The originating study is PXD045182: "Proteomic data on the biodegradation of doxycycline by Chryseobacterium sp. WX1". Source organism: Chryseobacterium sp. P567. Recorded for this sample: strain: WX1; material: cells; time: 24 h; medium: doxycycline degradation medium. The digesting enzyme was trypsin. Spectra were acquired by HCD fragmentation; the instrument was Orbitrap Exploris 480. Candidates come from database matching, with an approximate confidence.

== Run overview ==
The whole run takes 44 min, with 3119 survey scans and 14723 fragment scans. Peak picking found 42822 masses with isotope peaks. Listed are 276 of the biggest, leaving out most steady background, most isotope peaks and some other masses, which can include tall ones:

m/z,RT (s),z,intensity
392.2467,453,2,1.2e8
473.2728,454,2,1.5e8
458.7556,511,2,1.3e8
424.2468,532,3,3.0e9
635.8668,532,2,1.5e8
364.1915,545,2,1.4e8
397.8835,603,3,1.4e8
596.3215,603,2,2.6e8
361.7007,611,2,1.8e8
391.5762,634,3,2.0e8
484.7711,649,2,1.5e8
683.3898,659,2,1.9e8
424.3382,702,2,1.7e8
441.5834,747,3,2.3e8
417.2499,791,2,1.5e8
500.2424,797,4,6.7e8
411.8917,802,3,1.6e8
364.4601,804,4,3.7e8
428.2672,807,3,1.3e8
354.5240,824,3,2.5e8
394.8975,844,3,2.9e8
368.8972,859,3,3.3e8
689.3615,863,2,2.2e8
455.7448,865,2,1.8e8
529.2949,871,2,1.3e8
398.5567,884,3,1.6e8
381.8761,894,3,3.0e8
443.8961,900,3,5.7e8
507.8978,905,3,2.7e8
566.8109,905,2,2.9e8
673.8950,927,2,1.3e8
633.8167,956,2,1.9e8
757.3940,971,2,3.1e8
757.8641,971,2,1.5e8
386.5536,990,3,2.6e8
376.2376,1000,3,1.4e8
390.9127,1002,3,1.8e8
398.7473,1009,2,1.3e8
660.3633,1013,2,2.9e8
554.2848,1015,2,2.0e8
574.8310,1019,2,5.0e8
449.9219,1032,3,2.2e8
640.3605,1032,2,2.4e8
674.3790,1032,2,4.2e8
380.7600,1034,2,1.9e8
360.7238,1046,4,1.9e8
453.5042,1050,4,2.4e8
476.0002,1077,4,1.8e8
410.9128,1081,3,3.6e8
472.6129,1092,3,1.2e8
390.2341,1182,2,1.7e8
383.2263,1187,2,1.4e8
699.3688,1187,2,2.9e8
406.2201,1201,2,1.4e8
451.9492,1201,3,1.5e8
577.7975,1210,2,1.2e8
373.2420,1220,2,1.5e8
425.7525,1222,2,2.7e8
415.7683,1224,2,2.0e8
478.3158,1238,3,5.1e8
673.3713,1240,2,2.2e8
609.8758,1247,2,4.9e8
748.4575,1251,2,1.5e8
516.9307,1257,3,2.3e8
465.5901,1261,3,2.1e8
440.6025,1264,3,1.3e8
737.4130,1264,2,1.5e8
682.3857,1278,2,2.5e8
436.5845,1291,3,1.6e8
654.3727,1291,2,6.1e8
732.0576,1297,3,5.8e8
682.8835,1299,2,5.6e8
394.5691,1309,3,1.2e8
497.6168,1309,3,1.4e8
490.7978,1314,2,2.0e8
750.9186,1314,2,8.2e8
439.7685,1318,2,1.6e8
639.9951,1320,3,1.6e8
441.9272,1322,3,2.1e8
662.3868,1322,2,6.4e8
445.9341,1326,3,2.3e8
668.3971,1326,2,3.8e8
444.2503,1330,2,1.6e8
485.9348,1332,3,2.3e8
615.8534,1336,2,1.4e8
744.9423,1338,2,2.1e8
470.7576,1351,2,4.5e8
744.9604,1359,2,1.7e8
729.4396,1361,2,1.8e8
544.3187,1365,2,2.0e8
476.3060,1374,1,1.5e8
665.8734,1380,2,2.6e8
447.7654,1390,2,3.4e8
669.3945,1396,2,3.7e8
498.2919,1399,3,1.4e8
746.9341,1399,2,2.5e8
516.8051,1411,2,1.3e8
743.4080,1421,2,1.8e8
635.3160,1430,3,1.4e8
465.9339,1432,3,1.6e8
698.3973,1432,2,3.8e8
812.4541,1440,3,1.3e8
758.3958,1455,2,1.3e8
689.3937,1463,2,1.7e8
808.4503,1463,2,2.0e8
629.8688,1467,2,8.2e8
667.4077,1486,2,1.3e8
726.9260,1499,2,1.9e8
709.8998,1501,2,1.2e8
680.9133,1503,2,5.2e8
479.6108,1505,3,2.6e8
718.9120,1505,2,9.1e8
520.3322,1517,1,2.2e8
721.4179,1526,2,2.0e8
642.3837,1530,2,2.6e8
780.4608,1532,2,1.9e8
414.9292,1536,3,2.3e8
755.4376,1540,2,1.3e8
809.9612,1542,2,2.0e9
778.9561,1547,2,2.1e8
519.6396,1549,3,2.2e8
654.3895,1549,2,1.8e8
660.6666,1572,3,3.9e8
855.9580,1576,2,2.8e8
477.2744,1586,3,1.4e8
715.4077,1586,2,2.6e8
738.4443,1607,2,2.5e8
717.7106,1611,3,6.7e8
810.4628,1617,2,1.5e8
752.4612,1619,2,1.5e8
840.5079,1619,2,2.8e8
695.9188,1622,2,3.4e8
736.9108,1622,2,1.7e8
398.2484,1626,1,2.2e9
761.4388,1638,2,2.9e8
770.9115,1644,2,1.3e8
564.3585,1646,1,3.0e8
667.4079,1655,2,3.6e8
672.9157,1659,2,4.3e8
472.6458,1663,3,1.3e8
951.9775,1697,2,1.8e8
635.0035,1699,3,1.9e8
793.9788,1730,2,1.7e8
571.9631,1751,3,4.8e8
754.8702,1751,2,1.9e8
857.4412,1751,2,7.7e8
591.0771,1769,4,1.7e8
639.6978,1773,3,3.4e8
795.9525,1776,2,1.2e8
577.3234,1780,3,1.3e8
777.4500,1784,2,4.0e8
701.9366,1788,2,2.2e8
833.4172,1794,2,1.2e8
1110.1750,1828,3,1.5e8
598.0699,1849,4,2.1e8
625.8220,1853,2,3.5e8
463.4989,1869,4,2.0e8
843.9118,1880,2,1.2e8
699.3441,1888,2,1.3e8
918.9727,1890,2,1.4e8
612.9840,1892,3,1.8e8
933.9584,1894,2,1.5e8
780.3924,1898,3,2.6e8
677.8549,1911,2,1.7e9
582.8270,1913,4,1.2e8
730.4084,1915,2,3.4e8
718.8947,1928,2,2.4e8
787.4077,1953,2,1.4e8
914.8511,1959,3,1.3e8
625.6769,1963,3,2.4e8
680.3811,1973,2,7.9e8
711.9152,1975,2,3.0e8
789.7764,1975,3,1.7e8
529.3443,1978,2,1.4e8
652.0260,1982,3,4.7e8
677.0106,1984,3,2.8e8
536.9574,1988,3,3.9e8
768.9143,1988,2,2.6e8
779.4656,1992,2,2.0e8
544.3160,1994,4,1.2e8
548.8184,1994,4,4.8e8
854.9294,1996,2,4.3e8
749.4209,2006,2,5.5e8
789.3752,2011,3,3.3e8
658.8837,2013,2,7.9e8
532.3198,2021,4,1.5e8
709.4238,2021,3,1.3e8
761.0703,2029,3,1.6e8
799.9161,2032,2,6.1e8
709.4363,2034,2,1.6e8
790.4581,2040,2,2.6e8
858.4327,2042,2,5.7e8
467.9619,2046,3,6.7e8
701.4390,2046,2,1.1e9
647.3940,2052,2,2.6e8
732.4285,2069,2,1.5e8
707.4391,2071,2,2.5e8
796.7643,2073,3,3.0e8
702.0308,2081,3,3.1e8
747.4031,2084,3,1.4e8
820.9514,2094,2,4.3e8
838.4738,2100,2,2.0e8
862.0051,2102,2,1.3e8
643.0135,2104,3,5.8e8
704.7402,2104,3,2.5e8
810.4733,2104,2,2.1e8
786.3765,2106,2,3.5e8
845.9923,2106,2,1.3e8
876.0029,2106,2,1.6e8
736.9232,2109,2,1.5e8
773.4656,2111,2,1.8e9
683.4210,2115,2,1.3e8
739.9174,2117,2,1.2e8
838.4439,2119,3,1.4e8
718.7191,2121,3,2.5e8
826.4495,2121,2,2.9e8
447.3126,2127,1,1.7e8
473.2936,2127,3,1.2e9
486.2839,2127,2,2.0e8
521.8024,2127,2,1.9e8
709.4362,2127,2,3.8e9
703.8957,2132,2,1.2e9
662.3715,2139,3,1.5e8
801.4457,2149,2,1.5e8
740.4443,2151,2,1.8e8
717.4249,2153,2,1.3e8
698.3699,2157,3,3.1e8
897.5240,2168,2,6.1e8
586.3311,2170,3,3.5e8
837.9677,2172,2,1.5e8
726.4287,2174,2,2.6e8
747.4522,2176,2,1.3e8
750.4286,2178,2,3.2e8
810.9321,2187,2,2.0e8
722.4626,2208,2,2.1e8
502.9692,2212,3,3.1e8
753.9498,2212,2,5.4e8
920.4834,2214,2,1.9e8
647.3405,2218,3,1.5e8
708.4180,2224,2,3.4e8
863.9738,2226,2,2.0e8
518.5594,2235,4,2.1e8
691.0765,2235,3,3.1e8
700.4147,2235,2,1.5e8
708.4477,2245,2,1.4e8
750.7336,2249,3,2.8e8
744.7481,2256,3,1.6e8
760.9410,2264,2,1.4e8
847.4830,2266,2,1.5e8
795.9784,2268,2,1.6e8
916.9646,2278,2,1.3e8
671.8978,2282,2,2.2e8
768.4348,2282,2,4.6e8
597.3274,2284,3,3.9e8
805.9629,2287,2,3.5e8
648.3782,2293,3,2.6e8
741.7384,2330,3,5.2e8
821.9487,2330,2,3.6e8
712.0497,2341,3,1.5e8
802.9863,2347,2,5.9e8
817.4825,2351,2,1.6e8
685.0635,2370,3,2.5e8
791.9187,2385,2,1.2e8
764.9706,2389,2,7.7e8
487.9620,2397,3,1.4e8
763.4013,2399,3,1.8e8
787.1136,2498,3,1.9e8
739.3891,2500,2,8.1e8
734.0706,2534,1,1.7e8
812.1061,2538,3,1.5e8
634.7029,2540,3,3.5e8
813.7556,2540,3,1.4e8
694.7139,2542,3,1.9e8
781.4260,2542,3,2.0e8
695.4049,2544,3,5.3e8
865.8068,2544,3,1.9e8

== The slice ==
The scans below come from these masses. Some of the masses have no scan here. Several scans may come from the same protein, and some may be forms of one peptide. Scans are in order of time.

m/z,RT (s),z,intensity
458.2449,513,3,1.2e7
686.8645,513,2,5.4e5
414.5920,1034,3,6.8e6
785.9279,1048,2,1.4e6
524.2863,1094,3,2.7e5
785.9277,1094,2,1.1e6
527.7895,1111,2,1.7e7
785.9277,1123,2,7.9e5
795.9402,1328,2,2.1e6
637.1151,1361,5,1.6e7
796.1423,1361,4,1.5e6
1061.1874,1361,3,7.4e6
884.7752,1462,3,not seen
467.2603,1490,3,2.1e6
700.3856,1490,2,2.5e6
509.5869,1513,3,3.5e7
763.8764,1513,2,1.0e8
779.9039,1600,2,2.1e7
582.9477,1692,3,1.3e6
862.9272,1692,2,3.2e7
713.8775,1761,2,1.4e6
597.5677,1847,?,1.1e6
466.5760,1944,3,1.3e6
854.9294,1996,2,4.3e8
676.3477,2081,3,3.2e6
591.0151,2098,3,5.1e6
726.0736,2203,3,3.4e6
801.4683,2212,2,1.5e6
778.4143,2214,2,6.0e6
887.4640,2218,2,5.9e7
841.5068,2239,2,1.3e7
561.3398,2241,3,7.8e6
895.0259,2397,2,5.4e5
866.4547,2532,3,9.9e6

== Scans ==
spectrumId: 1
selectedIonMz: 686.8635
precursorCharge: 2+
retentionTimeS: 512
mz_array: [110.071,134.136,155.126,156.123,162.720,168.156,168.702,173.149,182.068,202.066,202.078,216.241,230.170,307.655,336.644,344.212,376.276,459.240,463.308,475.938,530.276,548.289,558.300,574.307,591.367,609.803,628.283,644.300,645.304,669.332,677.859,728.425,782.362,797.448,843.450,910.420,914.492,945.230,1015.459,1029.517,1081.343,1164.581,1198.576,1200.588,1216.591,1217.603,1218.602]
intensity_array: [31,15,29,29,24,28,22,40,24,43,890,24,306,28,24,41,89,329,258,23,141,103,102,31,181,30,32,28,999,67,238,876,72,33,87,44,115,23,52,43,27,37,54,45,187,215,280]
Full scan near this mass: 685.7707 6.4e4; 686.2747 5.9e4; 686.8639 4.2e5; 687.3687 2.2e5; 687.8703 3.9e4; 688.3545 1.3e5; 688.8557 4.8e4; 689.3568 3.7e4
Annotation: 376.276 y1 +K(tmt), 463.308 y2 +S, 591.367 y3 +Q, 728.425 y4 +H, 843.450 y5 +N(deam), 914.492 y6 +A, 1029.517 y7 +D, 344.212 b1 +(tmt)-N, 459.240 b2 +D, 530.276 b3 +A, 645.304 b4 +N(deam), 782.362 b5 +H, 910.420 b6 +Q, 628.283 b4-NH3, 677.859 p-H2O 2+, 110.071 imm. H, 230.170 intact tag
Peptide call: (tmt)-NDAN(deam)HQSK(tmt)
Est. probability: 0.99

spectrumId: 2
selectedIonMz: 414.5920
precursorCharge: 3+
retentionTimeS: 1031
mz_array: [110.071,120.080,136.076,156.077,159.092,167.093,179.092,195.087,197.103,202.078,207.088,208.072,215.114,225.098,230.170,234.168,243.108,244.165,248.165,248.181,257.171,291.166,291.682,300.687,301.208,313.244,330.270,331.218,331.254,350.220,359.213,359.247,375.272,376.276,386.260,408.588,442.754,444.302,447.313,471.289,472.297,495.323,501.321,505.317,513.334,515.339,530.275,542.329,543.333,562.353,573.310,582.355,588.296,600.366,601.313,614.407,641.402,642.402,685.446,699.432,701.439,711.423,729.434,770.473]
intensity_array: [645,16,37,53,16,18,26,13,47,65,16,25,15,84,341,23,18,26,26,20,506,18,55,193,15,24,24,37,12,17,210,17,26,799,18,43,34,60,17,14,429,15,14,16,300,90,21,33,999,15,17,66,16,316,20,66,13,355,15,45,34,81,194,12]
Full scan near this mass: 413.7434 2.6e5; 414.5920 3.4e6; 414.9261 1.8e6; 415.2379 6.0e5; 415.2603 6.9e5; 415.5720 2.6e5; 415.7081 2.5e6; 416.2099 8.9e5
Annotation: 376.276 y1 +K(tmt), 513.334 y2 +H, 257.171 y2 2+, 600.366 y3 +S, 300.687 y3 2+, 699.432 y4 +V, 350.220 y4 2+, 770.473 y5 +A, 359.213 b1 +(tmt)-E, 472.297 b2 +L, 543.333 b3 +A, 642.402 b4 +V, 729.434 b5 +S, 359.247 y1-NH3, 495.323 y2-H2O, 582.355 y3-H2O, 291.682 y3-H2O 2+, 711.423 b5-H2O, 331.218 a1, 444.302 a2, 515.339 a3, 614.407 a4, 701.439 a5, 408.588 p-H2O 3+, 197.103 internal-SH-CO, 207.088 internal-SH-H2O, 225.098 internal-SH, 110.071 imm. H, 230.170 intact tag
Peptide call: (tmt)-ELAVSHK(tmt)
Est. probability: 0.99

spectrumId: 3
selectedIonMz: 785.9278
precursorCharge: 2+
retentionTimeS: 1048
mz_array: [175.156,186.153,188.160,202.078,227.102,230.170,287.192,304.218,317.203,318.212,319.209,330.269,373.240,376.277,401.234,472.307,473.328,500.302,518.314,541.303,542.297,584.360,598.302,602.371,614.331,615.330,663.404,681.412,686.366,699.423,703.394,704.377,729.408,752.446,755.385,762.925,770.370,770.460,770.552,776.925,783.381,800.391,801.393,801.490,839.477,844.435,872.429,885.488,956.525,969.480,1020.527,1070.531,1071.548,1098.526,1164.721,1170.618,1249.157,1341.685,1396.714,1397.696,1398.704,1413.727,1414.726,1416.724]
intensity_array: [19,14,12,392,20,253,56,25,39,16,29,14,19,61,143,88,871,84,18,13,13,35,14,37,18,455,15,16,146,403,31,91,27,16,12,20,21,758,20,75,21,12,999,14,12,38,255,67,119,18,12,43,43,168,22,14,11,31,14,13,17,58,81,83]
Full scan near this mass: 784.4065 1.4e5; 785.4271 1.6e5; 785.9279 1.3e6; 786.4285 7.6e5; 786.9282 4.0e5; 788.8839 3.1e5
Annotation: 376.277 y1 +K(tmt), 473.328 y2 +P, 602.371 y3 +E, 699.423 y4 +P, 770.460 y5 +A, 885.488 y6 +N(deam), 956.525 y7 +A, 1071.548 y8 +D, 1170.618 y9 +V, 287.192 b1 +(tmt)-G, 401.234 b2 +N, 500.302 b3 +V, 615.330 b4 +D, 686.366 b5 +A, 801.393 b6 +N(deam), 872.429 b7 +A, 969.480 b8 +P, 1098.526 b9 +E, 584.360 y3-H2O, 681.412 y4-H2O, 752.446 y5-H2O, 598.302 b4-NH3, 783.381 b6-H2O, 373.240 a2, 472.307 a3, 844.435 a7, 1070.531 a9, 776.925 p-H2O 2+, 227.102 internal-PE, 230.170 intact tag
Peptide call: (tmt)-GNVDAN(deam)APEPK(tmt)
Est. probability: 0.99

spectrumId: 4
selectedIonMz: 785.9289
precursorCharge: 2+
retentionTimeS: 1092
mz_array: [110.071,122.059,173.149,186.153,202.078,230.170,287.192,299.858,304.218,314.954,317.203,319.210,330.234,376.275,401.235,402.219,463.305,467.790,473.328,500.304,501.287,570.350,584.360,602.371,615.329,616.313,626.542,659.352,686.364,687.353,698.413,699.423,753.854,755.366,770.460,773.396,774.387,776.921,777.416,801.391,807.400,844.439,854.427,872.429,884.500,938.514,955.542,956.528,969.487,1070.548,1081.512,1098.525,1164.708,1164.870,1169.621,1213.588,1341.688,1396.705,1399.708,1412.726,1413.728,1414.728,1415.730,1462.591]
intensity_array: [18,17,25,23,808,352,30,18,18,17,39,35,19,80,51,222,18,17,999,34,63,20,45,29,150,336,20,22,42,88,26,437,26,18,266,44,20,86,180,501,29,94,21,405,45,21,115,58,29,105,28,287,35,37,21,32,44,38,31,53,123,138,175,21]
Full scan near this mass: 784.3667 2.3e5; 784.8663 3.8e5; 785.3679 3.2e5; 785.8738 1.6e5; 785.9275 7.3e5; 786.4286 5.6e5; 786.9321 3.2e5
The same precursor as scan 3. A modification may sit on another residue here, which would move the fragments between the two sites. The peaks in common include scan 3's b7, b8, b9, y1, y2, y3, y4 and y5.
Annotation: 376.275 y1 +K(tmt), 473.328 y2 +P, 602.371 y3 +E, 699.423 y4 +P, 770.460 y5 +A, 884.500 y6 +N, 955.542 y7 +A, 287.192 b1 +(tmt)-G, 402.219 b2 +N(deam), 501.287 b3 +V, 616.313 b4 +D, 687.353 b5 +A, 801.391 b6 +N, 872.429 b7 +A, 969.487 b8 +P, 1098.525 b9 +E, 584.360 y3-H2O, 938.514 y7-NH3, 854.427 b7-H2O, 659.352 a5, 773.396 a6, 844.439 a7, 776.921 p-H2O 2+, 777.416 p-NH3 2+, 230.170 intact tag
Peptide call: (tmt)-GN(deam)VDANAPEPK(tmt)
Est. probability: 0.99

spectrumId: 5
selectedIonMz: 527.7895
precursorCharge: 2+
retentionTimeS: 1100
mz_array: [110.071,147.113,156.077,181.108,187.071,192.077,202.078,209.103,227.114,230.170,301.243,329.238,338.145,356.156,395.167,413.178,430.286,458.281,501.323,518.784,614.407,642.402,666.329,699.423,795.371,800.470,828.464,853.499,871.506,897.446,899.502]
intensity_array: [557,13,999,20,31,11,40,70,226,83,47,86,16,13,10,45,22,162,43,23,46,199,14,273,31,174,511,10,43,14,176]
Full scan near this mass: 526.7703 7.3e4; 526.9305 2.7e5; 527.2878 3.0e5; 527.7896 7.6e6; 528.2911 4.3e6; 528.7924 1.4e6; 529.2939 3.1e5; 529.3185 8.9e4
Annotation: 156.077 y1 +H, 227.114 y2 +A, 356.156 y3 +E, 413.178 y4 +G, 329.238 b1 +(tmt)-V, 458.281 b2 +E, 642.402 b4 +AI, 699.423 b5 +G, 828.464 b6 +E, 899.502 b7 +A, 209.103 y2-H2O, 338.145 y3-H2O, 395.167 y4-H2O, 301.243 a1, 430.286 a2, 501.323 a3, 614.407 a4, 800.470 a6, 871.506 a7, 518.784 p-H2O 2+, 187.071 internal-GE, 110.071 imm. H, 230.170 intact tag
Peptide call: (tmt)-VEAIGEAH
Est. probability: 0.99

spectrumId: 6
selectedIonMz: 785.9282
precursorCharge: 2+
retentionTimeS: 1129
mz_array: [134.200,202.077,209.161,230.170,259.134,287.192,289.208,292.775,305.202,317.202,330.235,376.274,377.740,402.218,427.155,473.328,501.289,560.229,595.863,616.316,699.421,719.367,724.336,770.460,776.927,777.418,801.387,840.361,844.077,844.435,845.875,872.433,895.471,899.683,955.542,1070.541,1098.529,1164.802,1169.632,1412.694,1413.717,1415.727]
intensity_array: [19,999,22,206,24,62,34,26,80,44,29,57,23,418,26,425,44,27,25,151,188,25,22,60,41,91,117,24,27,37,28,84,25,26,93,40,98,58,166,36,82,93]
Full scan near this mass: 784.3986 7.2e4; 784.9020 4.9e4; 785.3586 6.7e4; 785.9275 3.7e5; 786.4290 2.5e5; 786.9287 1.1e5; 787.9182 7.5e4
The same precursor as scan 3. A modification may sit on another residue here, which would move the fragments between the two sites. Shared peaks include that scan's b1, b6, b7, b9, y1, y2, y4 and y5.
Annotation: 376.274 y1 +K(tmt), 473.328 y2 +P, 699.421 y4 +PE, 770.460 y5 +A, 955.542 y7 +AN, 1169.632 y9 +VD, 287.192 b1 +(tmt)-G, 402.218 b2 +N(deam), 501.289 b3 +V, 616.316 b4 +D, 801.387 b6 +AN, 872.433 b7 +A, 1098.529 b9 +PE, 844.435 a7, 776.927 p-H2O 2+, 777.418 p-NH3 2+, 230.170 intact tag
Peptide call: (tmt)-GN(deam)VDANAPEPK(tmt)
Est. probability: 0.99

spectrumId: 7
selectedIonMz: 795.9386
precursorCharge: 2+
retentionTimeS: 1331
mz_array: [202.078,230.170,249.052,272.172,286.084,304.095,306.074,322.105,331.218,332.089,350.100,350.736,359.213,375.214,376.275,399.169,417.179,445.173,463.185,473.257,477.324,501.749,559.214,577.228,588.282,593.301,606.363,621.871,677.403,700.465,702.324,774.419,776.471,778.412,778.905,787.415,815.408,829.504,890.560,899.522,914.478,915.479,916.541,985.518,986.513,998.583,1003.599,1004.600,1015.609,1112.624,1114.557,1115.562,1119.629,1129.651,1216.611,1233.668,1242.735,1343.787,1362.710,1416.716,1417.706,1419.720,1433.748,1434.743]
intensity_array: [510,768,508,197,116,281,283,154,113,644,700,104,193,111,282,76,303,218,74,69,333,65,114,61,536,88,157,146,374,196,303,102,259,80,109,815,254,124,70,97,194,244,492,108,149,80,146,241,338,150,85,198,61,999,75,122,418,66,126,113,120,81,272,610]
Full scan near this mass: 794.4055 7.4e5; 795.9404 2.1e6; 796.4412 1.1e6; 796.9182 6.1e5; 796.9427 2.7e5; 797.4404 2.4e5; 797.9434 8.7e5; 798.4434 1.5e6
Annotation: 376.275 y1 +K(tmt), 477.324 y2 +T, 606.363 y3 +E, 677.403 y4 +A, 776.471 y5 +V, 1003.599 y7 +NI, 359.213 b1 +(tmt)-E, 473.257 b2 +N, 588.282 b3 +D, 702.324 b4 +N, 815.408 b5 +I, 914.478 b6 +V, 985.518 b7 +A, 1114.557 b8 +E, 331.218 a1, 787.415 a5, 230.170 intact tag
Peptide call: (tmt)-ENDNIVAETK(tmt)
Est. probability: 0.99

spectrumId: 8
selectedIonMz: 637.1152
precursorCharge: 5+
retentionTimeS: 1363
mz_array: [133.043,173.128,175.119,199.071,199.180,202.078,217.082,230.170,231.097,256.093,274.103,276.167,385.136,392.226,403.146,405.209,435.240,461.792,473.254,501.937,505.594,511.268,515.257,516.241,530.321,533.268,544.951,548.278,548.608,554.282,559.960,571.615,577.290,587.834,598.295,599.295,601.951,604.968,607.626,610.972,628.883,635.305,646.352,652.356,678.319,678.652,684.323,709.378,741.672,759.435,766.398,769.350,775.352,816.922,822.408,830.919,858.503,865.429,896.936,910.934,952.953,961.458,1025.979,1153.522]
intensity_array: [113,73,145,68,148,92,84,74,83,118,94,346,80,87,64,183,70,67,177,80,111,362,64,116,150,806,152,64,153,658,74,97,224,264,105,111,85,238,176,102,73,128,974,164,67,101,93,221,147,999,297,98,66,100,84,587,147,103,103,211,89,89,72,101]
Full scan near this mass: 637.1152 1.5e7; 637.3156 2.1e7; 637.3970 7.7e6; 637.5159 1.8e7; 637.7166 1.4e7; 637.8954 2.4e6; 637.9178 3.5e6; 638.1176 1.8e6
Annotation: 175.119 y1 +R, 276.167 y2 +T, 405.209 y3 +E, 533.268 y4 +Q, 646.352 y5 +I, 759.435 y6 +L, 858.503 y7 +V, 461.792 b4 2+, 530.321 b5 2+ +H, 587.834 b6 2+ +D, 392.226 b6 3+, 652.356 b7 2+ +E, 435.240 b7 3+, 709.378 b8 2+ +N, 473.254 b8 3+, 766.398 b9 2+ +N, 511.268 b9 3+, 830.919 b10 2+ +E, 554.282 b10 3+, 910.934 b11 2+ +C(cam), 607.626 b11 3+, 961.458 b12 2+ +T, 1025.979 b13 2+ +E, 684.323 b13 3+, 741.672 b15 3+ +GD, 775.352 b16 3+ +T, 515.257 y4-H2O, 516.241 y4-NH3, 822.408 b10-NH3 2+, 952.953 b12-NH3 2+, 1153.522 b16-H2O 2+, 199.071 internal-DT-H2O, 217.082 internal-DT, 231.097 internal-TE, 256.093 internal-GDT-H2O, 274.103 internal-GDT, 403.146 internal-TEGD, 133.043 imm. C(cam), 230.170 intact tag
Peptide call: (tmt)-K(tmt)YTAHDENNEC(cam)TEGDTVLIQETR
Est. probability: 0.99

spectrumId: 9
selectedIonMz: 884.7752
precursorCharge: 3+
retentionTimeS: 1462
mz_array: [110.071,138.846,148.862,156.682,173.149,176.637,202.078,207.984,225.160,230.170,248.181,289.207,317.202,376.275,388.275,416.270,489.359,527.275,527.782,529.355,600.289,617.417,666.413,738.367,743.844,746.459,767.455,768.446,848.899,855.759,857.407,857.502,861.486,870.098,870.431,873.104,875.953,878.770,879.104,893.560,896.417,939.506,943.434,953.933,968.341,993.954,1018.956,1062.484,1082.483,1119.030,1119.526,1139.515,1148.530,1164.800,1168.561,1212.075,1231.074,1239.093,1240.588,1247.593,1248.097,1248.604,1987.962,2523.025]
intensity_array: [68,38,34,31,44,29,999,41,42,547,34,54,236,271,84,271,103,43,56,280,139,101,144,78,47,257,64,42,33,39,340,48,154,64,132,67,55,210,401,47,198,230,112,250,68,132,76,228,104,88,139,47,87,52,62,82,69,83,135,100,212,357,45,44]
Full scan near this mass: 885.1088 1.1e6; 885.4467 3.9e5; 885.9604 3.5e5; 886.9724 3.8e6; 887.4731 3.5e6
Annotation: 376.275 y1 +K(tmt), 489.359 y2 +I, 617.417 y3 +Q, 746.459 y4 +E, 861.486 y5 +D, 600.289 y9 2+, 743.844 y12 2+ +TGE, 857.407 y14 2+ +NL, 943.434 y16 2+ +GD, 993.954 y17 2+ +T, 1062.484 y18 2+ +H, 1119.030 y19 2+ +I, 1168.561 y20 2+ +V, 317.202 b1 +(tmt)-S, 416.270 b2 +V, 529.355 b3 +I, 666.413 b4 +H, 767.455 b5 +T, 939.506 b7 +GD, 527.275 b8 2+ +N, 896.417 b16 2+, 953.933 b17 2+ +D, 1082.483 b19 2+ +EQ, 848.899 y14-NH3 2+, 289.207 a1, 388.275 a2, 878.770 p-H2O 3+, 879.104 p-NH3 3+, 110.071 imm. H, 230.170 intact tag, 527.782 b8 2+ isotope, 1119.526 y19 2+ isotope
Peptide call: (tmt)-SVIHTGDNLTGEGSGDDEQIK(tmt) with a sodium ion in place of a proton (+21.982 Da); the site is not settled
Est. probability: 0.90

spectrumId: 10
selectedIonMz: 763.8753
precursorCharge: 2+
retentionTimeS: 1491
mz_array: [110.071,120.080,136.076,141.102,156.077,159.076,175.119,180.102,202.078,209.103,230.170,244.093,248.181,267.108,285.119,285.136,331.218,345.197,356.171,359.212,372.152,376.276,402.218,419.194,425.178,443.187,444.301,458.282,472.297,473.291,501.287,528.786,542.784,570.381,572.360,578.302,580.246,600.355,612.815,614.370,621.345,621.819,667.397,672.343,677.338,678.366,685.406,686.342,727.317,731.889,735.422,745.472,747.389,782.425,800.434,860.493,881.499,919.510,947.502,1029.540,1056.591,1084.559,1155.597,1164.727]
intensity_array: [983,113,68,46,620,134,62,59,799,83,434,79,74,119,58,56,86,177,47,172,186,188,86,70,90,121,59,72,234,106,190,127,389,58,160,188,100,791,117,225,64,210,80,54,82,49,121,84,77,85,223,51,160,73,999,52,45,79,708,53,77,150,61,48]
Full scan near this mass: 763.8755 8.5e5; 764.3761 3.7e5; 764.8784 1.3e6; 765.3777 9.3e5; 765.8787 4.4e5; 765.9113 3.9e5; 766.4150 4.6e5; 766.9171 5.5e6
Annotation: 156.077 y1 +H, 285.119 y2 +E, 372.152 y3 +S, 443.187 y4 +A, 580.246 y5 +H, 727.317 y6 +F, 345.197 b1 +(tmt)-D, 402.218 b2 +G, 501.287 b3 +V, 614.370 b4 +I, 685.406 b5 +A, 800.434 b6 +D, 947.502 b7 +F, 1084.559 b8 +H, 542.784 b8 2+, 1155.597 b9 +A, 578.302 b9 2+, 621.819 b10 2+ +S, 686.342 b11 2+ +E, 267.108 y2-H2O, 425.178 y4-H2O, 667.397 b5-H2O, 782.425 b6-H2O, 612.815 b10-H2O 2+, 677.338 b11-H2O 2+, 473.291 a3, 919.510 a7, 159.076 internal-AS, 209.103 internal-HA, 285.136 internal-FH, 356.171 internal-FHA, 110.071 imm. H, 120.080 imm. F, 230.170 intact tag
Peptide call: (tmt)-DGVIADFHASEH
Est. probability: 0.99

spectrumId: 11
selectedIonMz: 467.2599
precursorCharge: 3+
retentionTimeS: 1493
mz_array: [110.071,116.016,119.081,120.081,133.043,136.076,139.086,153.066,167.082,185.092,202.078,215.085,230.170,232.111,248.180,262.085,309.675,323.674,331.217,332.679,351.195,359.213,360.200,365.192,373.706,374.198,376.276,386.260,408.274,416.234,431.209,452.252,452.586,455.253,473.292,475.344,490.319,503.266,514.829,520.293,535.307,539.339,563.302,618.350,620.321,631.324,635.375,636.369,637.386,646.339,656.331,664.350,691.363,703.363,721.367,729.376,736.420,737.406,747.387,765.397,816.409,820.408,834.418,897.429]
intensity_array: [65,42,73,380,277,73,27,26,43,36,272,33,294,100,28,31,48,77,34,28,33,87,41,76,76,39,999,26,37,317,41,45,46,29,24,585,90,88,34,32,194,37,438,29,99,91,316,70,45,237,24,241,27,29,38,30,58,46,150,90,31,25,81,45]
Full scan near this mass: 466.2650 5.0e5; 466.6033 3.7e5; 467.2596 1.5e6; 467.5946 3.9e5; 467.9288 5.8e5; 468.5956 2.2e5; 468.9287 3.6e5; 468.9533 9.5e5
Annotation: 376.276 y1 +K(tmt), 475.344 y2 +V, 635.375 y3 +C(cam), 736.420 y4 +T, 359.213 b1 +(tmt)-E, 416.234 b2 +G, 563.302 b3 +F, 664.350 b4 +T, 765.397 b5 +T, 618.350 y3-NH3, 309.675 y3-NH3 2+, 360.200 y4-NH3 2+, 646.339 b4-H2O, 747.387 b5-H2O, 331.217 a1, 535.307 a3, 737.406 a5, 262.085 internal-TC(cam), 120.081 imm. F, 133.043 imm. C(cam), 230.170 intact tag
Peptide call: (tmt)-EGFTTC(cam)VK(tmt)
Est. probability: 0.99

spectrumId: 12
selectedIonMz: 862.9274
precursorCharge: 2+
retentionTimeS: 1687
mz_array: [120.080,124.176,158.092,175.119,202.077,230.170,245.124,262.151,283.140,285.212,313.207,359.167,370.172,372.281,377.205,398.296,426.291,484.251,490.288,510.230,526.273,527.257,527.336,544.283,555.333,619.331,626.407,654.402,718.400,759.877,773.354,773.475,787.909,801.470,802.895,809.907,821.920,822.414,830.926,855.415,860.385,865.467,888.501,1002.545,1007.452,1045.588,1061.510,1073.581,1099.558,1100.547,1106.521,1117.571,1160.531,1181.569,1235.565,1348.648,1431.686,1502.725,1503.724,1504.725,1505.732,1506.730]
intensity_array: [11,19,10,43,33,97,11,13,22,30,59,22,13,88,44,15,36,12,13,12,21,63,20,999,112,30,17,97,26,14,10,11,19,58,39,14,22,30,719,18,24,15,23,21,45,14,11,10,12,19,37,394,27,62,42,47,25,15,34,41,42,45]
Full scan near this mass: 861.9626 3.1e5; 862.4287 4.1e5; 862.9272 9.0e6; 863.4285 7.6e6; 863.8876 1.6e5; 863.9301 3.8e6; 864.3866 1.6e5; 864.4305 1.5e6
Annotation: 175.119 y1 +R, 262.151 y2 +S, 544.283 y5 +PAN, 773.354 y7 +ND, 860.385 y8 +S, 1007.452 y9 +F, 1106.521 y10 +V, 1235.565 y11 +E, 1348.648 y12 +I, 377.205 b1 +(tmt)-M(ox), 490.288 b2 +I, 619.331 b3 +E, 718.400 b4 +V, 865.467 b5 +F, 1181.569 b8 +SND, 158.092 y1-NH3, 245.124 y2-NH3, 359.167 y3-NH3, 526.273 y5-H2O, 527.257 y5-NH3, 426.291 b2-CH4SO, 555.333 b3-CH4SO, 654.402 b4-CH4SO, 801.470 b5-CH4SO, 888.501 b6-CH4SO, 1002.545 b7-CH4SO, 1117.571 b8-CH4SO, 830.926 p-CH4SO 2+, 283.140 internal-PAN, 370.172 internal-PANS, 120.080 imm. F, 230.170 intact tag
Peptide call: (tmt)-M(ox)IEVFSNDPANSR
Est. probability: 0.99

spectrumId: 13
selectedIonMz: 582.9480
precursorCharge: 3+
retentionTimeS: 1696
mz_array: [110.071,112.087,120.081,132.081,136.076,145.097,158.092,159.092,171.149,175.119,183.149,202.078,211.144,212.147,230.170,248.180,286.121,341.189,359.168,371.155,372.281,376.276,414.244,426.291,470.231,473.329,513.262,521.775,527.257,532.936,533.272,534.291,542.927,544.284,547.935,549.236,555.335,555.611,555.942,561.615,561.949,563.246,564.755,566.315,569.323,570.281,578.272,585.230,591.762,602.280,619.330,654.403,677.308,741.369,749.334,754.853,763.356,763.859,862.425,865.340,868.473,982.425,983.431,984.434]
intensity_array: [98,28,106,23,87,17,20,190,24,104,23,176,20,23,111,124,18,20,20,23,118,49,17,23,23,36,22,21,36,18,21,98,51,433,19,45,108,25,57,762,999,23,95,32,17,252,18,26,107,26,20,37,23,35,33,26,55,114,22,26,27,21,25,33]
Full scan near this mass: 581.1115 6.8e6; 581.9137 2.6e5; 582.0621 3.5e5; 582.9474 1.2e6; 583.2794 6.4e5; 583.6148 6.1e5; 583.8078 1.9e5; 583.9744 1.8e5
Annotation: 175.119 y1 +R, 544.284 y5, 564.755 y10 2+, 619.330 b3 +(tmt)-M(ox)IE, 158.092 y1-NH3, 359.168 y3-NH3, 527.257 y5-NH3, 865.340 y8-NH3, 677.308 y12-NH3 2+, 426.291 b2-CH4SO, 555.335 b3-CH4SO, 654.403 b4-CH4SO, 561.615 p-CH4SO 3+, 112.087 imm. R-NH3, 120.081 imm. F, 230.170 intact tag, 561.949 p-CH4SO 3+ isotope
Peptide call: (tmt)-M(ox)IEVFSNDPANSR plus a sodium ion in place of a proton (+21.982 Da), site not determined
Est. probability: 0.35
Other possibilities: other (prob. 0.65)

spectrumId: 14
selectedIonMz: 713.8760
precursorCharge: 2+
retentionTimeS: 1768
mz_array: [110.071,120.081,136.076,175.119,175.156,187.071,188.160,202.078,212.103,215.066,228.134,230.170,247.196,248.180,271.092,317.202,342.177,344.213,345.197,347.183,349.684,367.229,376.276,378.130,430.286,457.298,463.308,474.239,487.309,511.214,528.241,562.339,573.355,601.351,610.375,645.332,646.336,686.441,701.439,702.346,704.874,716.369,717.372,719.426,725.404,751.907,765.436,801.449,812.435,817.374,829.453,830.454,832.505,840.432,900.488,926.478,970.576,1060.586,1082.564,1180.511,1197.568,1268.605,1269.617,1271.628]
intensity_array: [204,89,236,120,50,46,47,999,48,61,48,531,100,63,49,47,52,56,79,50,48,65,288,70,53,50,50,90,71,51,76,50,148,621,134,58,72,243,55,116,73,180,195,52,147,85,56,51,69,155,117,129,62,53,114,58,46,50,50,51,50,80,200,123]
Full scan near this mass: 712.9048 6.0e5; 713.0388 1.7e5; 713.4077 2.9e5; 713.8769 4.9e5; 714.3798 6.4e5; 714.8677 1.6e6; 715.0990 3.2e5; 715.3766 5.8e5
Annotation: 376.276 y1 +K(tmt), 463.308 y2 +S, 610.375 y3 +F, 725.404 y4 +D, 840.432 y5 +D, 1082.564 y7 +EL, 345.197 b1 +(tmt)-D, 474.239 b2 +E, 702.346 b4 +LD, 817.374 b5 +D, 317.202 a1, 704.874 p-H2O 2+, 120.081 imm. F, 230.170 intact tag
Peptide call: (tmt)-DELDDFSK(tmt)
Est. probability: 0.99

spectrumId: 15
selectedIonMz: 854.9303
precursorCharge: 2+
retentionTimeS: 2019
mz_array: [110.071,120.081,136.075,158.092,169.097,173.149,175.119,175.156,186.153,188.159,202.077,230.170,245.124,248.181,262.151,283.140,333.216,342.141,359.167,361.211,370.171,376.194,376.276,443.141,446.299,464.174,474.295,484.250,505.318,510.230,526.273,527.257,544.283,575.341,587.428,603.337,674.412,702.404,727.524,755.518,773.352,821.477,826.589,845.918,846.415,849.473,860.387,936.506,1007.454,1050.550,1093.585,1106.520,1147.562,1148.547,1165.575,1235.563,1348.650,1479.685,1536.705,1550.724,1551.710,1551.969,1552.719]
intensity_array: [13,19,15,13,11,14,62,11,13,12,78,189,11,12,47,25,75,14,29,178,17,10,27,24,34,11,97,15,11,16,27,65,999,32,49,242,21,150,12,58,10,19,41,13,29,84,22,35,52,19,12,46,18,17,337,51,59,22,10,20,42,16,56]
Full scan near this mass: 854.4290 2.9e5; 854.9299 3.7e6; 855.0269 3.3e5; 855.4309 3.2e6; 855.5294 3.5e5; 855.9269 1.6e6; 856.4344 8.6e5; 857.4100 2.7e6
Relative to scan 12, the neutral mass is about 15.99 Da lighter. Recurring here: that scan's y2, y5, y7, y8, y9, y10, y11 and y12. Shifted by that mass: scan 12's b1 to 361.211, b2 to 474.295, b3 to 603.337, b4 to 702.404, b5 to 849.473.
Annotation: 175.119 y1 +R, 262.151 y2 +S, 376.194 y3 +N, 544.283 y5 +PA, 773.352 y7 +ND, 860.387 y8 +S, 1007.454 y9 +F, 1106.520 y10 +V, 1235.563 y11 +E, 1348.650 y12 +I, 361.211 b1 +(tmt)-M, 474.295 b2 +I, 603.337 b3 +E, 702.404 b4 +V, 849.473 b5 +F, 936.506 b6 +S, 1050.550 b7 +N, 1165.575 b8 +D, 158.092 y1-NH3, 245.124 y2-NH3, 359.167 y3-NH3, 526.273 y5-H2O, 527.257 y5-NH3, 1147.562 b8-H2O, 1148.547 b8-NH3, 333.216 a1, 446.299 a2, 575.341 a3, 674.412 a4, 821.477 a5, 845.918 p-H2O 2+, 846.415 p-NH3 2+, 169.097 internal-PA, 283.140 internal-PAN, 370.171 internal-PANS, 464.174 internal-FSND, 120.081 imm. F, 230.170 intact tag
Peptide call: (tmt)-MIEVFSNDPANSR
Est. probability: 0.99

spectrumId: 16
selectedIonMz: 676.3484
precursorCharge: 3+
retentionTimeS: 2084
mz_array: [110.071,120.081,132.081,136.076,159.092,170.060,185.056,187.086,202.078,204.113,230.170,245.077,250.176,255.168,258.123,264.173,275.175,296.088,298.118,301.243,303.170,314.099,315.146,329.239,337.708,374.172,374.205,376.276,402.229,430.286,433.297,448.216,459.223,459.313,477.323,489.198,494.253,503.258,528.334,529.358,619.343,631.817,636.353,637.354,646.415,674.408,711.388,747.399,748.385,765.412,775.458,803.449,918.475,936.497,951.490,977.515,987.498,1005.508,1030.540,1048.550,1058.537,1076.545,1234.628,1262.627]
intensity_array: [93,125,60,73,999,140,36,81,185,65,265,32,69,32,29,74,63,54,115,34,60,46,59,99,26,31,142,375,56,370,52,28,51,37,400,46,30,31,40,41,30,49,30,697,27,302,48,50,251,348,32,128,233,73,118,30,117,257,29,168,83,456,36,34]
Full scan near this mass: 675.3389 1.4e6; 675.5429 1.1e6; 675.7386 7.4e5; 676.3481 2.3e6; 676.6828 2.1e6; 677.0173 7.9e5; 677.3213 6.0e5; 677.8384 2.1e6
Annotation: 376.276 y1 +K(tmt), 477.323 y2 +T, 637.354 y3 +C(cam), 765.412 y4 +Q, 951.490 y5 +W, 329.239 b1 +(tmt)-V, 430.286 b2 +T, 674.408 b4 +PF, 803.449 b5 +E, 918.475 b6 +D, 1005.508 b7 +S, 1076.545 b8 +A, 1262.627 b9 +W, 459.313 y2-H2O, 619.343 y3-H2O, 747.399 y4-H2O, 748.385 y4-NH3, 374.205 y4-H2O 2+, 503.258 y6-NH3 2+, 987.498 b7-H2O, 1058.537 b8-H2O, 301.243 a1, 646.415 a4, 775.458 a5, 977.515 a7, 1048.550 a8, 1234.628 a9, 245.077 internal-ED, 258.123 internal-AW, 315.146 internal-WQ, 374.172 internal-PFE, 489.198 internal-PFED, 120.081 imm. F, 159.092 imm. W, 230.170 intact tag
Peptide call: (tmt)-VTPFEDSAWQC(cam)TK(tmt)
Est. probability: 0.99

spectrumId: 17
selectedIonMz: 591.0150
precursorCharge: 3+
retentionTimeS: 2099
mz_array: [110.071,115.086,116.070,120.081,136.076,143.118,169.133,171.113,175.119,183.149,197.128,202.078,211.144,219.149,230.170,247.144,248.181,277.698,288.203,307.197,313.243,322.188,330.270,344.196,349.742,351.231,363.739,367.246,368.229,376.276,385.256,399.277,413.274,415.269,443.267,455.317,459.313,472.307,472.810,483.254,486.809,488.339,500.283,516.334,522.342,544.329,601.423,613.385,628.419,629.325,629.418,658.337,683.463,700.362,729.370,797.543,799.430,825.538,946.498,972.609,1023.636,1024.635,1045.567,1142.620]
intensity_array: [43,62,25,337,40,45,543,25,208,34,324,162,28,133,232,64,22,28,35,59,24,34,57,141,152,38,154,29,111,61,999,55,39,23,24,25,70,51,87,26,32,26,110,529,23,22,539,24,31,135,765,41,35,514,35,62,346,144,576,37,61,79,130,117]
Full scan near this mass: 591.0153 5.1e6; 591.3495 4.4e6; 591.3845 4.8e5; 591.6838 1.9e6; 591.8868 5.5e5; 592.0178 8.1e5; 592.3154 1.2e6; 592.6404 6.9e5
Annotation: 175.119 y1 +R, 288.203 y2 +L, 385.256 y3 +P, 500.283 y4 +D, 629.325 y5 +E, 700.362 y6 +A, 799.430 y7 +V, 946.498 y8 +F, 1045.567 y9 +V, 1142.620 y10 +P, 459.313 b2 +K(tmt)T, 516.334 b3 +G, 629.418 b4 +L, 363.739 b5 2+ +P, 825.538 b6 +V, 413.274 b6 2+, 972.609 b7 +F, 486.809 b7 2+, 367.246 y3-H2O, 368.229 y3-NH3, 483.254 y4-NH3, 330.270 a1, 488.339 a3, 601.423 a4, 797.543 a6, 143.118 internal-GL-CO, 169.133 internal-PV-CO, 171.113 internal-GL, 183.149 internal-LP-CO, 197.128 internal-PV, 211.144 internal-LP, 219.149 internal-VF-CO, 247.144 internal-VF, 344.196 internal-PVF, 443.267 internal-PVFV, 120.081 imm. F, 230.170 intact tag
Peptide call: K(tmt)TGLPVFVAEDPLR
Est. probability: 0.90
Other possibilities: (tmt)-KTGLPVFVAEDPLR (prob. 0.05)

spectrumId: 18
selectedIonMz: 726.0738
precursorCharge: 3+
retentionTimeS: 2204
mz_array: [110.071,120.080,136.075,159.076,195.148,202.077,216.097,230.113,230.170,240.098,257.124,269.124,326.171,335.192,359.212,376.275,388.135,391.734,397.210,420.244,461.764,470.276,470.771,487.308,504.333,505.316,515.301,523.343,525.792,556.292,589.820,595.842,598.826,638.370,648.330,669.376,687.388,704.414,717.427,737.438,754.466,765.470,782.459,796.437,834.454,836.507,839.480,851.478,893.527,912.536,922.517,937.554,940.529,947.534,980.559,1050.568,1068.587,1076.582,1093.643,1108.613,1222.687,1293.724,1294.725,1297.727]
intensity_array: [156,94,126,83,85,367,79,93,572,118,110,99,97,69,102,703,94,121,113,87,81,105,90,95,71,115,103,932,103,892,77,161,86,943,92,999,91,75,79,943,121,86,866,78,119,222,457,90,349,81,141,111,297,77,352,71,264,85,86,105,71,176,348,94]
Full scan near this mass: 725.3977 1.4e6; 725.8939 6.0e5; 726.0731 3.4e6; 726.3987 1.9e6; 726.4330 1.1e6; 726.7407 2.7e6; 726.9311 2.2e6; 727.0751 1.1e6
Annotation: 376.275 y1 +K(tmt), 523.343 y2 +F, 638.370 y3 +D, 737.438 y4 +V, 836.507 y5 +V, 893.527 y6 +G, 980.559 y7 +S, 1108.613 y8 +Q, 556.292 b4, 669.376 b5 +I, 782.459 b6 +L, 839.480 b7 +G, 940.529 b8 +T, 1068.587 b9 +Q, 922.517 b8-H2O, 1050.568 b9-H2O, 754.466 a6, 912.536 a8, 159.076 internal-GT, 216.097 internal-QS, 230.113 internal-TQ, 257.124 internal-QQ, 120.080 imm. F, 230.170 intact tag
Peptide call: (tmt)-GPGDILGTQQSGVVDFK(tmt)
Est. probability: 0.99
Likely also present: (tmt)-EGVTAFLEK(tmt) (2+), giving 505.316 y2, 515.301 b3, 687.388 b5, 765.470 y4, 834.454 b6, 937.554 y6, 947.534 b7, 1076.582 b8, 1093.643 y8

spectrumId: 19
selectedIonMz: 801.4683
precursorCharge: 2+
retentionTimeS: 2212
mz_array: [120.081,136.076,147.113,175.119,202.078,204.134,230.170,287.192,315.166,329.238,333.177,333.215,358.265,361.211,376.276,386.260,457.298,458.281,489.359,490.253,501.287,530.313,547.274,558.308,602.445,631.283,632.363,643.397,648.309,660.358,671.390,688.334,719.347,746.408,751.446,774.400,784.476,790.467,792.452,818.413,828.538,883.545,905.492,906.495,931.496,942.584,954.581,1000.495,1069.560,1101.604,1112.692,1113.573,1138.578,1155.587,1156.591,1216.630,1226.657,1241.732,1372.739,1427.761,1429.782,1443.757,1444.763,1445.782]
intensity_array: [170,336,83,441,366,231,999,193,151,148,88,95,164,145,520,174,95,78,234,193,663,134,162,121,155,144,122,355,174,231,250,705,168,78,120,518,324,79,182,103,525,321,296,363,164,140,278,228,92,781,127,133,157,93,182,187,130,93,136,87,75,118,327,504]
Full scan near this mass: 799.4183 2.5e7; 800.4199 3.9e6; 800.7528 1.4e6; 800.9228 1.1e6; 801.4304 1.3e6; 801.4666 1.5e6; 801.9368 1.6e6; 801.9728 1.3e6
Annotation: 376.276 y1 +K(tmt), 489.359 y2 +L, 602.445 y3 +I, 828.538 y5 +PE, 942.584 y6 +N, 1112.692 y8 +GL, 1241.732 y9 +E, 361.211 b1 +(tmt)-M, 490.253 b2 +E, 547.274 b3 +G, 660.358 b4 +L, 774.400 b5 +N, 1000.495 b7 +PE, 1113.573 b8 +I, 1226.657 b9 +L, 358.265 y1-H2O, 333.215 a1, 632.363 a4, 746.408 a5, 230.170 intact tag
Peptide call: (tmt)-MEGLNPEILK(tmt)
Est. probability: 0.99

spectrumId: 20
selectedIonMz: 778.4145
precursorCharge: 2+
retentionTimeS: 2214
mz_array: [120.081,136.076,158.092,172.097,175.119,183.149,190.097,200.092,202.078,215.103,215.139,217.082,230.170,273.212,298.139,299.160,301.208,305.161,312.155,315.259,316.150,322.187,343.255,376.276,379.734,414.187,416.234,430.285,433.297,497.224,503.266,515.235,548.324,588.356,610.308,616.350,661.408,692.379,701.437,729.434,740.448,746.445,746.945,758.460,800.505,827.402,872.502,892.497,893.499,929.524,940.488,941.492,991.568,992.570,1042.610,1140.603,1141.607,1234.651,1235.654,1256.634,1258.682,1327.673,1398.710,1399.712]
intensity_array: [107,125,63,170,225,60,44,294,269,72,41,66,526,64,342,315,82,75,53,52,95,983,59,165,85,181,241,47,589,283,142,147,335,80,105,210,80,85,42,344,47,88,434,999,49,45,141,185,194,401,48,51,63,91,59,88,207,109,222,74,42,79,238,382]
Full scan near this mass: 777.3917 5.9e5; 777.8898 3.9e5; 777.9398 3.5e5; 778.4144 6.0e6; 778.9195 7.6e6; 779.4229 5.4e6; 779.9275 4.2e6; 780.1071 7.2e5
Annotation: 175.119 y1 +R, 322.187 y2 +F, 827.402 y6, 940.488 y7 +L, 1140.603 y9 +SL, 301.208 b1 +(tmt)-A, 416.234 b2 +D, 503.266 b3 +S, 616.350 b4 +L, 729.434 b5 +L, 892.497 b6 +Y, 991.568 b7 +V, 1234.651 b9 +QD, 158.092 y1-NH3, 305.161 y2-NH3, 273.212 a1, 588.356 a4, 701.437 a5, 298.139 internal-DSL-H2O, 316.150 internal-DSL, 120.081 imm. F, 136.076 imm. Y, 230.170 intact tag, 893.499 b6 isotope, 941.492 y7 isotope
Peptide call: (tmt)-ADSLLYVQDFR
Est. probability: 0.90

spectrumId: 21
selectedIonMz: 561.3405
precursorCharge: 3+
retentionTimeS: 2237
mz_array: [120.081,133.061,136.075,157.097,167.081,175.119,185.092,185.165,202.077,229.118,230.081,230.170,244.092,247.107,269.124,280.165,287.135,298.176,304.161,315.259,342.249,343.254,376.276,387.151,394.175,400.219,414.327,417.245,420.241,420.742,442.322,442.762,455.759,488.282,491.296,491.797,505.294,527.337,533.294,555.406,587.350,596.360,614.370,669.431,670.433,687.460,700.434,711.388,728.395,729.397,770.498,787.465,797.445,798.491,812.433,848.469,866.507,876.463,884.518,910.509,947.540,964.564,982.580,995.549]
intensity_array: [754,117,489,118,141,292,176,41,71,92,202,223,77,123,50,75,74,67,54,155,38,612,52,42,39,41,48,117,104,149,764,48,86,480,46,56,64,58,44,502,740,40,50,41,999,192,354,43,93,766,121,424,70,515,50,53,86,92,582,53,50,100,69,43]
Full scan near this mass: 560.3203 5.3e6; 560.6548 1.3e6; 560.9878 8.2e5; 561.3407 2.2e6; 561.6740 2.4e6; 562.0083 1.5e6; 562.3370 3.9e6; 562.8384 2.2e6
Annotation: 175.119 y1 +R, 304.161 y2 +E, 417.245 y3 +I, 488.282 y4 +A, 587.350 y5 +V, 700.434 y6 +I, 787.465 y7 +S, 884.518 y8 +P, 442.762 y8 2+, 343.254 b1 +(tmt)-I, 442.322 b2 +V, 555.406 b3 +I, 670.433 b4 +D, 798.491 b5 +Q, 982.580 b7 +PS, 287.135 y2-NH3, 400.219 y3-NH3, 866.507 y8-H2O, 995.549 y9-NH3, 964.564 b7-H2O, 315.259 a1, 414.327 a2, 770.498 a5, 157.097 internal-PS-CO, 167.081 internal-PS-H2O, 185.092 internal-PS, 229.118 internal-ID, 244.092 internal-DQ, 280.165 internal-PSI-H2O, 298.176 internal-PSI, 230.170 intact tag
Peptide call: (tmt)-IVIDQPSIVAIER
Est. probability: 0.99

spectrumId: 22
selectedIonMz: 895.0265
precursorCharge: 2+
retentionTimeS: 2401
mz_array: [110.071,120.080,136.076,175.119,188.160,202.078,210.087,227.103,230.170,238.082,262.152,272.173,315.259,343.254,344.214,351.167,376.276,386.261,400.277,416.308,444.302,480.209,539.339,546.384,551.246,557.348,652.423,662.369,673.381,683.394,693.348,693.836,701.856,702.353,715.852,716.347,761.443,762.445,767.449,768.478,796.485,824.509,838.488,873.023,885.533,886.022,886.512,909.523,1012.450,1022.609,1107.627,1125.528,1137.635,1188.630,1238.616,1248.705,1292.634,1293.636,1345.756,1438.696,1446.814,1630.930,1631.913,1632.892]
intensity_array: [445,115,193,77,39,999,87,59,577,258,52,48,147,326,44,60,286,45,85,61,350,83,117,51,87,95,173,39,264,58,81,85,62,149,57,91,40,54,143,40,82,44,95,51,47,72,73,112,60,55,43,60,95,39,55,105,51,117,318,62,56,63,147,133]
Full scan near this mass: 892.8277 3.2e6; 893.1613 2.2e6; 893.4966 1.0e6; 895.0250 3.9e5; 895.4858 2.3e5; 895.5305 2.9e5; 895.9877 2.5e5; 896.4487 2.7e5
Annotation: 376.276 y1 +K(tmt), 539.339 y2 +Y, 652.423 y3 +I, 838.488 y5 +AD, 909.523 y6 +A, 1248.705 y9 +PEL, 1345.756 y10 +P, 673.381 y10 2+, 1446.814 y11 +T, 343.254 b1 +(tmt)-L, 444.302 b2 +T, 767.449 b5 +PPE, 1022.609 b8 +LAA, 1137.635 b9 +D, 315.259 a1, 416.308 a2, 886.022 p-H2O 2+, 886.512 p-NH3 2+, 136.076 imm. Y, 230.170 intact tag
Peptide call: (tmt)-LTPPELAADIYK(tmt)
Est. probability: 0.99

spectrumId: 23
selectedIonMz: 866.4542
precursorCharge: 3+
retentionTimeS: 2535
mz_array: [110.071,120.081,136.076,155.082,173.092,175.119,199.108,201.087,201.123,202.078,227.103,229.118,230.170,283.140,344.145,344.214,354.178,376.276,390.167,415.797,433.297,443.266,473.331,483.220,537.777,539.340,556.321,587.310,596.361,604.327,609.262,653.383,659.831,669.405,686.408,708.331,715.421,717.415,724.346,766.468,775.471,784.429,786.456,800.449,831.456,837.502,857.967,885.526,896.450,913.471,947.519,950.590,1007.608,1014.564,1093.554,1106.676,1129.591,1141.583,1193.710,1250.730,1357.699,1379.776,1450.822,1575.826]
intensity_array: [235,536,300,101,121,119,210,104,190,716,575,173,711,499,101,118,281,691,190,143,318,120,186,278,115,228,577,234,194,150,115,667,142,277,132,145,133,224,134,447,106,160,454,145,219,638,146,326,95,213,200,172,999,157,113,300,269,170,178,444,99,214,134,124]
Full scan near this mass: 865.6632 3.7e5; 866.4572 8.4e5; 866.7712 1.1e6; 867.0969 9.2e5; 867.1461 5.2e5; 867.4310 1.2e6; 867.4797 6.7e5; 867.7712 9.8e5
Annotation: 175.119 y1 +R, 556.321 y5, 669.405 y6 +I, 784.429 y7 +D, 913.471 y8 +E, 1141.583 y10 +DI, 715.421 b5, 786.456 b6 +A, 885.526 b7 +V, 1014.564 b8 +E, 1129.591 b9 +D, 1357.699 b11 +LD, 896.450 y8-NH3, 230.170 intact tag
Peptide call: (tmt)-IEVGSAVEDLDVDIEDIPVQGR
Est. probability: 0.99

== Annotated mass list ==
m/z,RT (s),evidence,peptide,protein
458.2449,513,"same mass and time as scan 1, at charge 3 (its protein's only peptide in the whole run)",(tmt)-NDAN(deam)HQSK(tmt),Pyridoxamine 5'-phosphate oxidase (A0A411DJ08) (rests on one peptide)
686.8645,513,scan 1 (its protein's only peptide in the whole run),(tmt)-NDAN(deam)HQSK(tmt),Pyridoxamine 5'-phosphate oxidase (A0A411DJ08) (rests on one peptide)
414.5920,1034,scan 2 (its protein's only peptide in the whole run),(tmt)-ELAVSHK(tmt),AraC family transcriptional regulator (A0A411DT19) (rests on one peptide)
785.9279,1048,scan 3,(tmt)-GNVDAN(deam)APEPK(tmt),a variant or close relative of DUF1573 domain-containing protein (A0A1Z3W436)
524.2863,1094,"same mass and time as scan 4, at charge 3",(tmt)-GN(deam)VDANAPEPK(tmt),a variant or close relative of DUF1573 domain-containing protein (A0A1Z3W436)
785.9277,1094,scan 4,(tmt)-GN(deam)VDANAPEPK(tmt),a variant or close relative of DUF1573 domain-containing protein (A0A1Z3W436)
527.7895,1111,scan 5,(tmt)-VEAIGEAH,rpsK
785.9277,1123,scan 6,(tmt)-GN(deam)VDANAPEPK(tmt),a variant or close relative of DUF1573 domain-containing protein (A0A1Z3W436)
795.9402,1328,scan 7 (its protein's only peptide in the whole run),(tmt)-ENDNIVAETK(tmt),Thioesterase (A0A0N0ZXF0) (rests on one peptide)
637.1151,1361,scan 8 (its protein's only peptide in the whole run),(tmt)-K(tmt)YTAHDENNEC(cam)TEGDTVLIQETR,rpsQ (rests on one peptide)
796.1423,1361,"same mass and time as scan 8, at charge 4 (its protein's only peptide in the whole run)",(tmt)-K(tmt)YTAHDENNEC(cam)TEGDTVLIQETR,rpsQ (rests on one peptide)
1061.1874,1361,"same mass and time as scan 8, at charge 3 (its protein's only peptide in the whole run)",(tmt)-K(tmt)YTAHDENNEC(cam)TEGDTVLIQETR,rpsQ (rests on one peptide)
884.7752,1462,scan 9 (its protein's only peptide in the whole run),(tmt)-SVIHTGDNLTGEGSGDDEQIK(tmt) with a sodium ion in place of a proton (+21.982 Da); the site is not settled,TerD family protein (A0A411DPR9) (rests on one peptide)
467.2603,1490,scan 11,(tmt)-EGFTTC(cam)VK(tmt),Spore maturation protein (A0A0N0ZW59)
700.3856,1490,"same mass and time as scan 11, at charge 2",(tmt)-EGFTTC(cam)VK(tmt),Spore maturation protein (A0A0N0ZW59)
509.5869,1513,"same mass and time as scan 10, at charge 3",(tmt)-DGVIADFHASEH,mreB
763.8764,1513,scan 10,(tmt)-DGVIADFHASEH,mreB
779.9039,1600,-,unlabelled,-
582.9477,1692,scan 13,(tmt)-M(ox)IEVFSNDPANSR with a sodium ion in place of a proton (+21.982 Da); the site is not settled (only a guess),"DUF1573 domain-containing protein (A0A1Z3W436), if the peptide is right"
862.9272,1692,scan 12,(tmt)-M(ox)IEVFSNDPANSR,DUF1573 domain-containing protein (A0A1Z3W436)
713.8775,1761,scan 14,(tmt)-DELDDFSK(tmt),Spore maturation protein (A0A0N0ZW59)
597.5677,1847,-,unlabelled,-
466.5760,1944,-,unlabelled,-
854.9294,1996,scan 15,(tmt)-MIEVFSNDPANSR,DUF1573 domain-containing protein (A0A1Z3W436)
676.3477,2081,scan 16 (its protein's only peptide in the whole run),(tmt)-VTPFEDSAWQC(cam)TK(tmt),Glycosidase (A0AAD0YXK5) (rests on one peptide)
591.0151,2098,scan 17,K(tmt)TGLPVFVAEDPLR (site uncertain),mreB
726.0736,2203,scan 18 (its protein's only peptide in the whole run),(tmt)-GPGDILGTQQSGVVDFK(tmt),recG (rests on one peptide)
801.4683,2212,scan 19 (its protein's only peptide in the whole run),(tmt)-MEGLNPEILK(tmt),DUF3820 family protein (A0A411DP92) (rests on one peptide)
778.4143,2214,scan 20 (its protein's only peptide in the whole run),(tmt)-ADSLLYVQDFR,priA (rests on one peptide)
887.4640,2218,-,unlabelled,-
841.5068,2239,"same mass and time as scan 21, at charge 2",(tmt)-IVIDQPSIVAIER,mreB
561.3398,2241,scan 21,(tmt)-IVIDQPSIVAIER,mreB
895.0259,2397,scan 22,(tmt)-LTPPELAADIYK(tmt),mreB
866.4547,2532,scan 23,(tmt)-IEVGSAVEDLDVDIEDIPVQGR,mreB

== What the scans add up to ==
- Scans 3, 4, 6, 12 and 15: 2 peptides of DUF1573 domain-containing protein (EG352_10545, A0A1Z3W436, Chryseobacterium indologenes) or of its close relatives. Scan 13 may belong here too.
- Scans 10, 17, 21, 22 and 23: 5 peptides of Cell shape-determining protein MreB (mreB, A0A1Z3W6U4, Chryseobacterium indologenes). These scans cover residues 28-40, 71-82, 215-236, 274-285 and 307-320 of its 341 residues.
- Scans 11 and 14: 2 peptides of Spore maturation protein (AOB46_14595, A0A0N0ZW59, Chryseobacterium indologenes). These scans cover residues 286-293 and 328-335 of its 467 residues.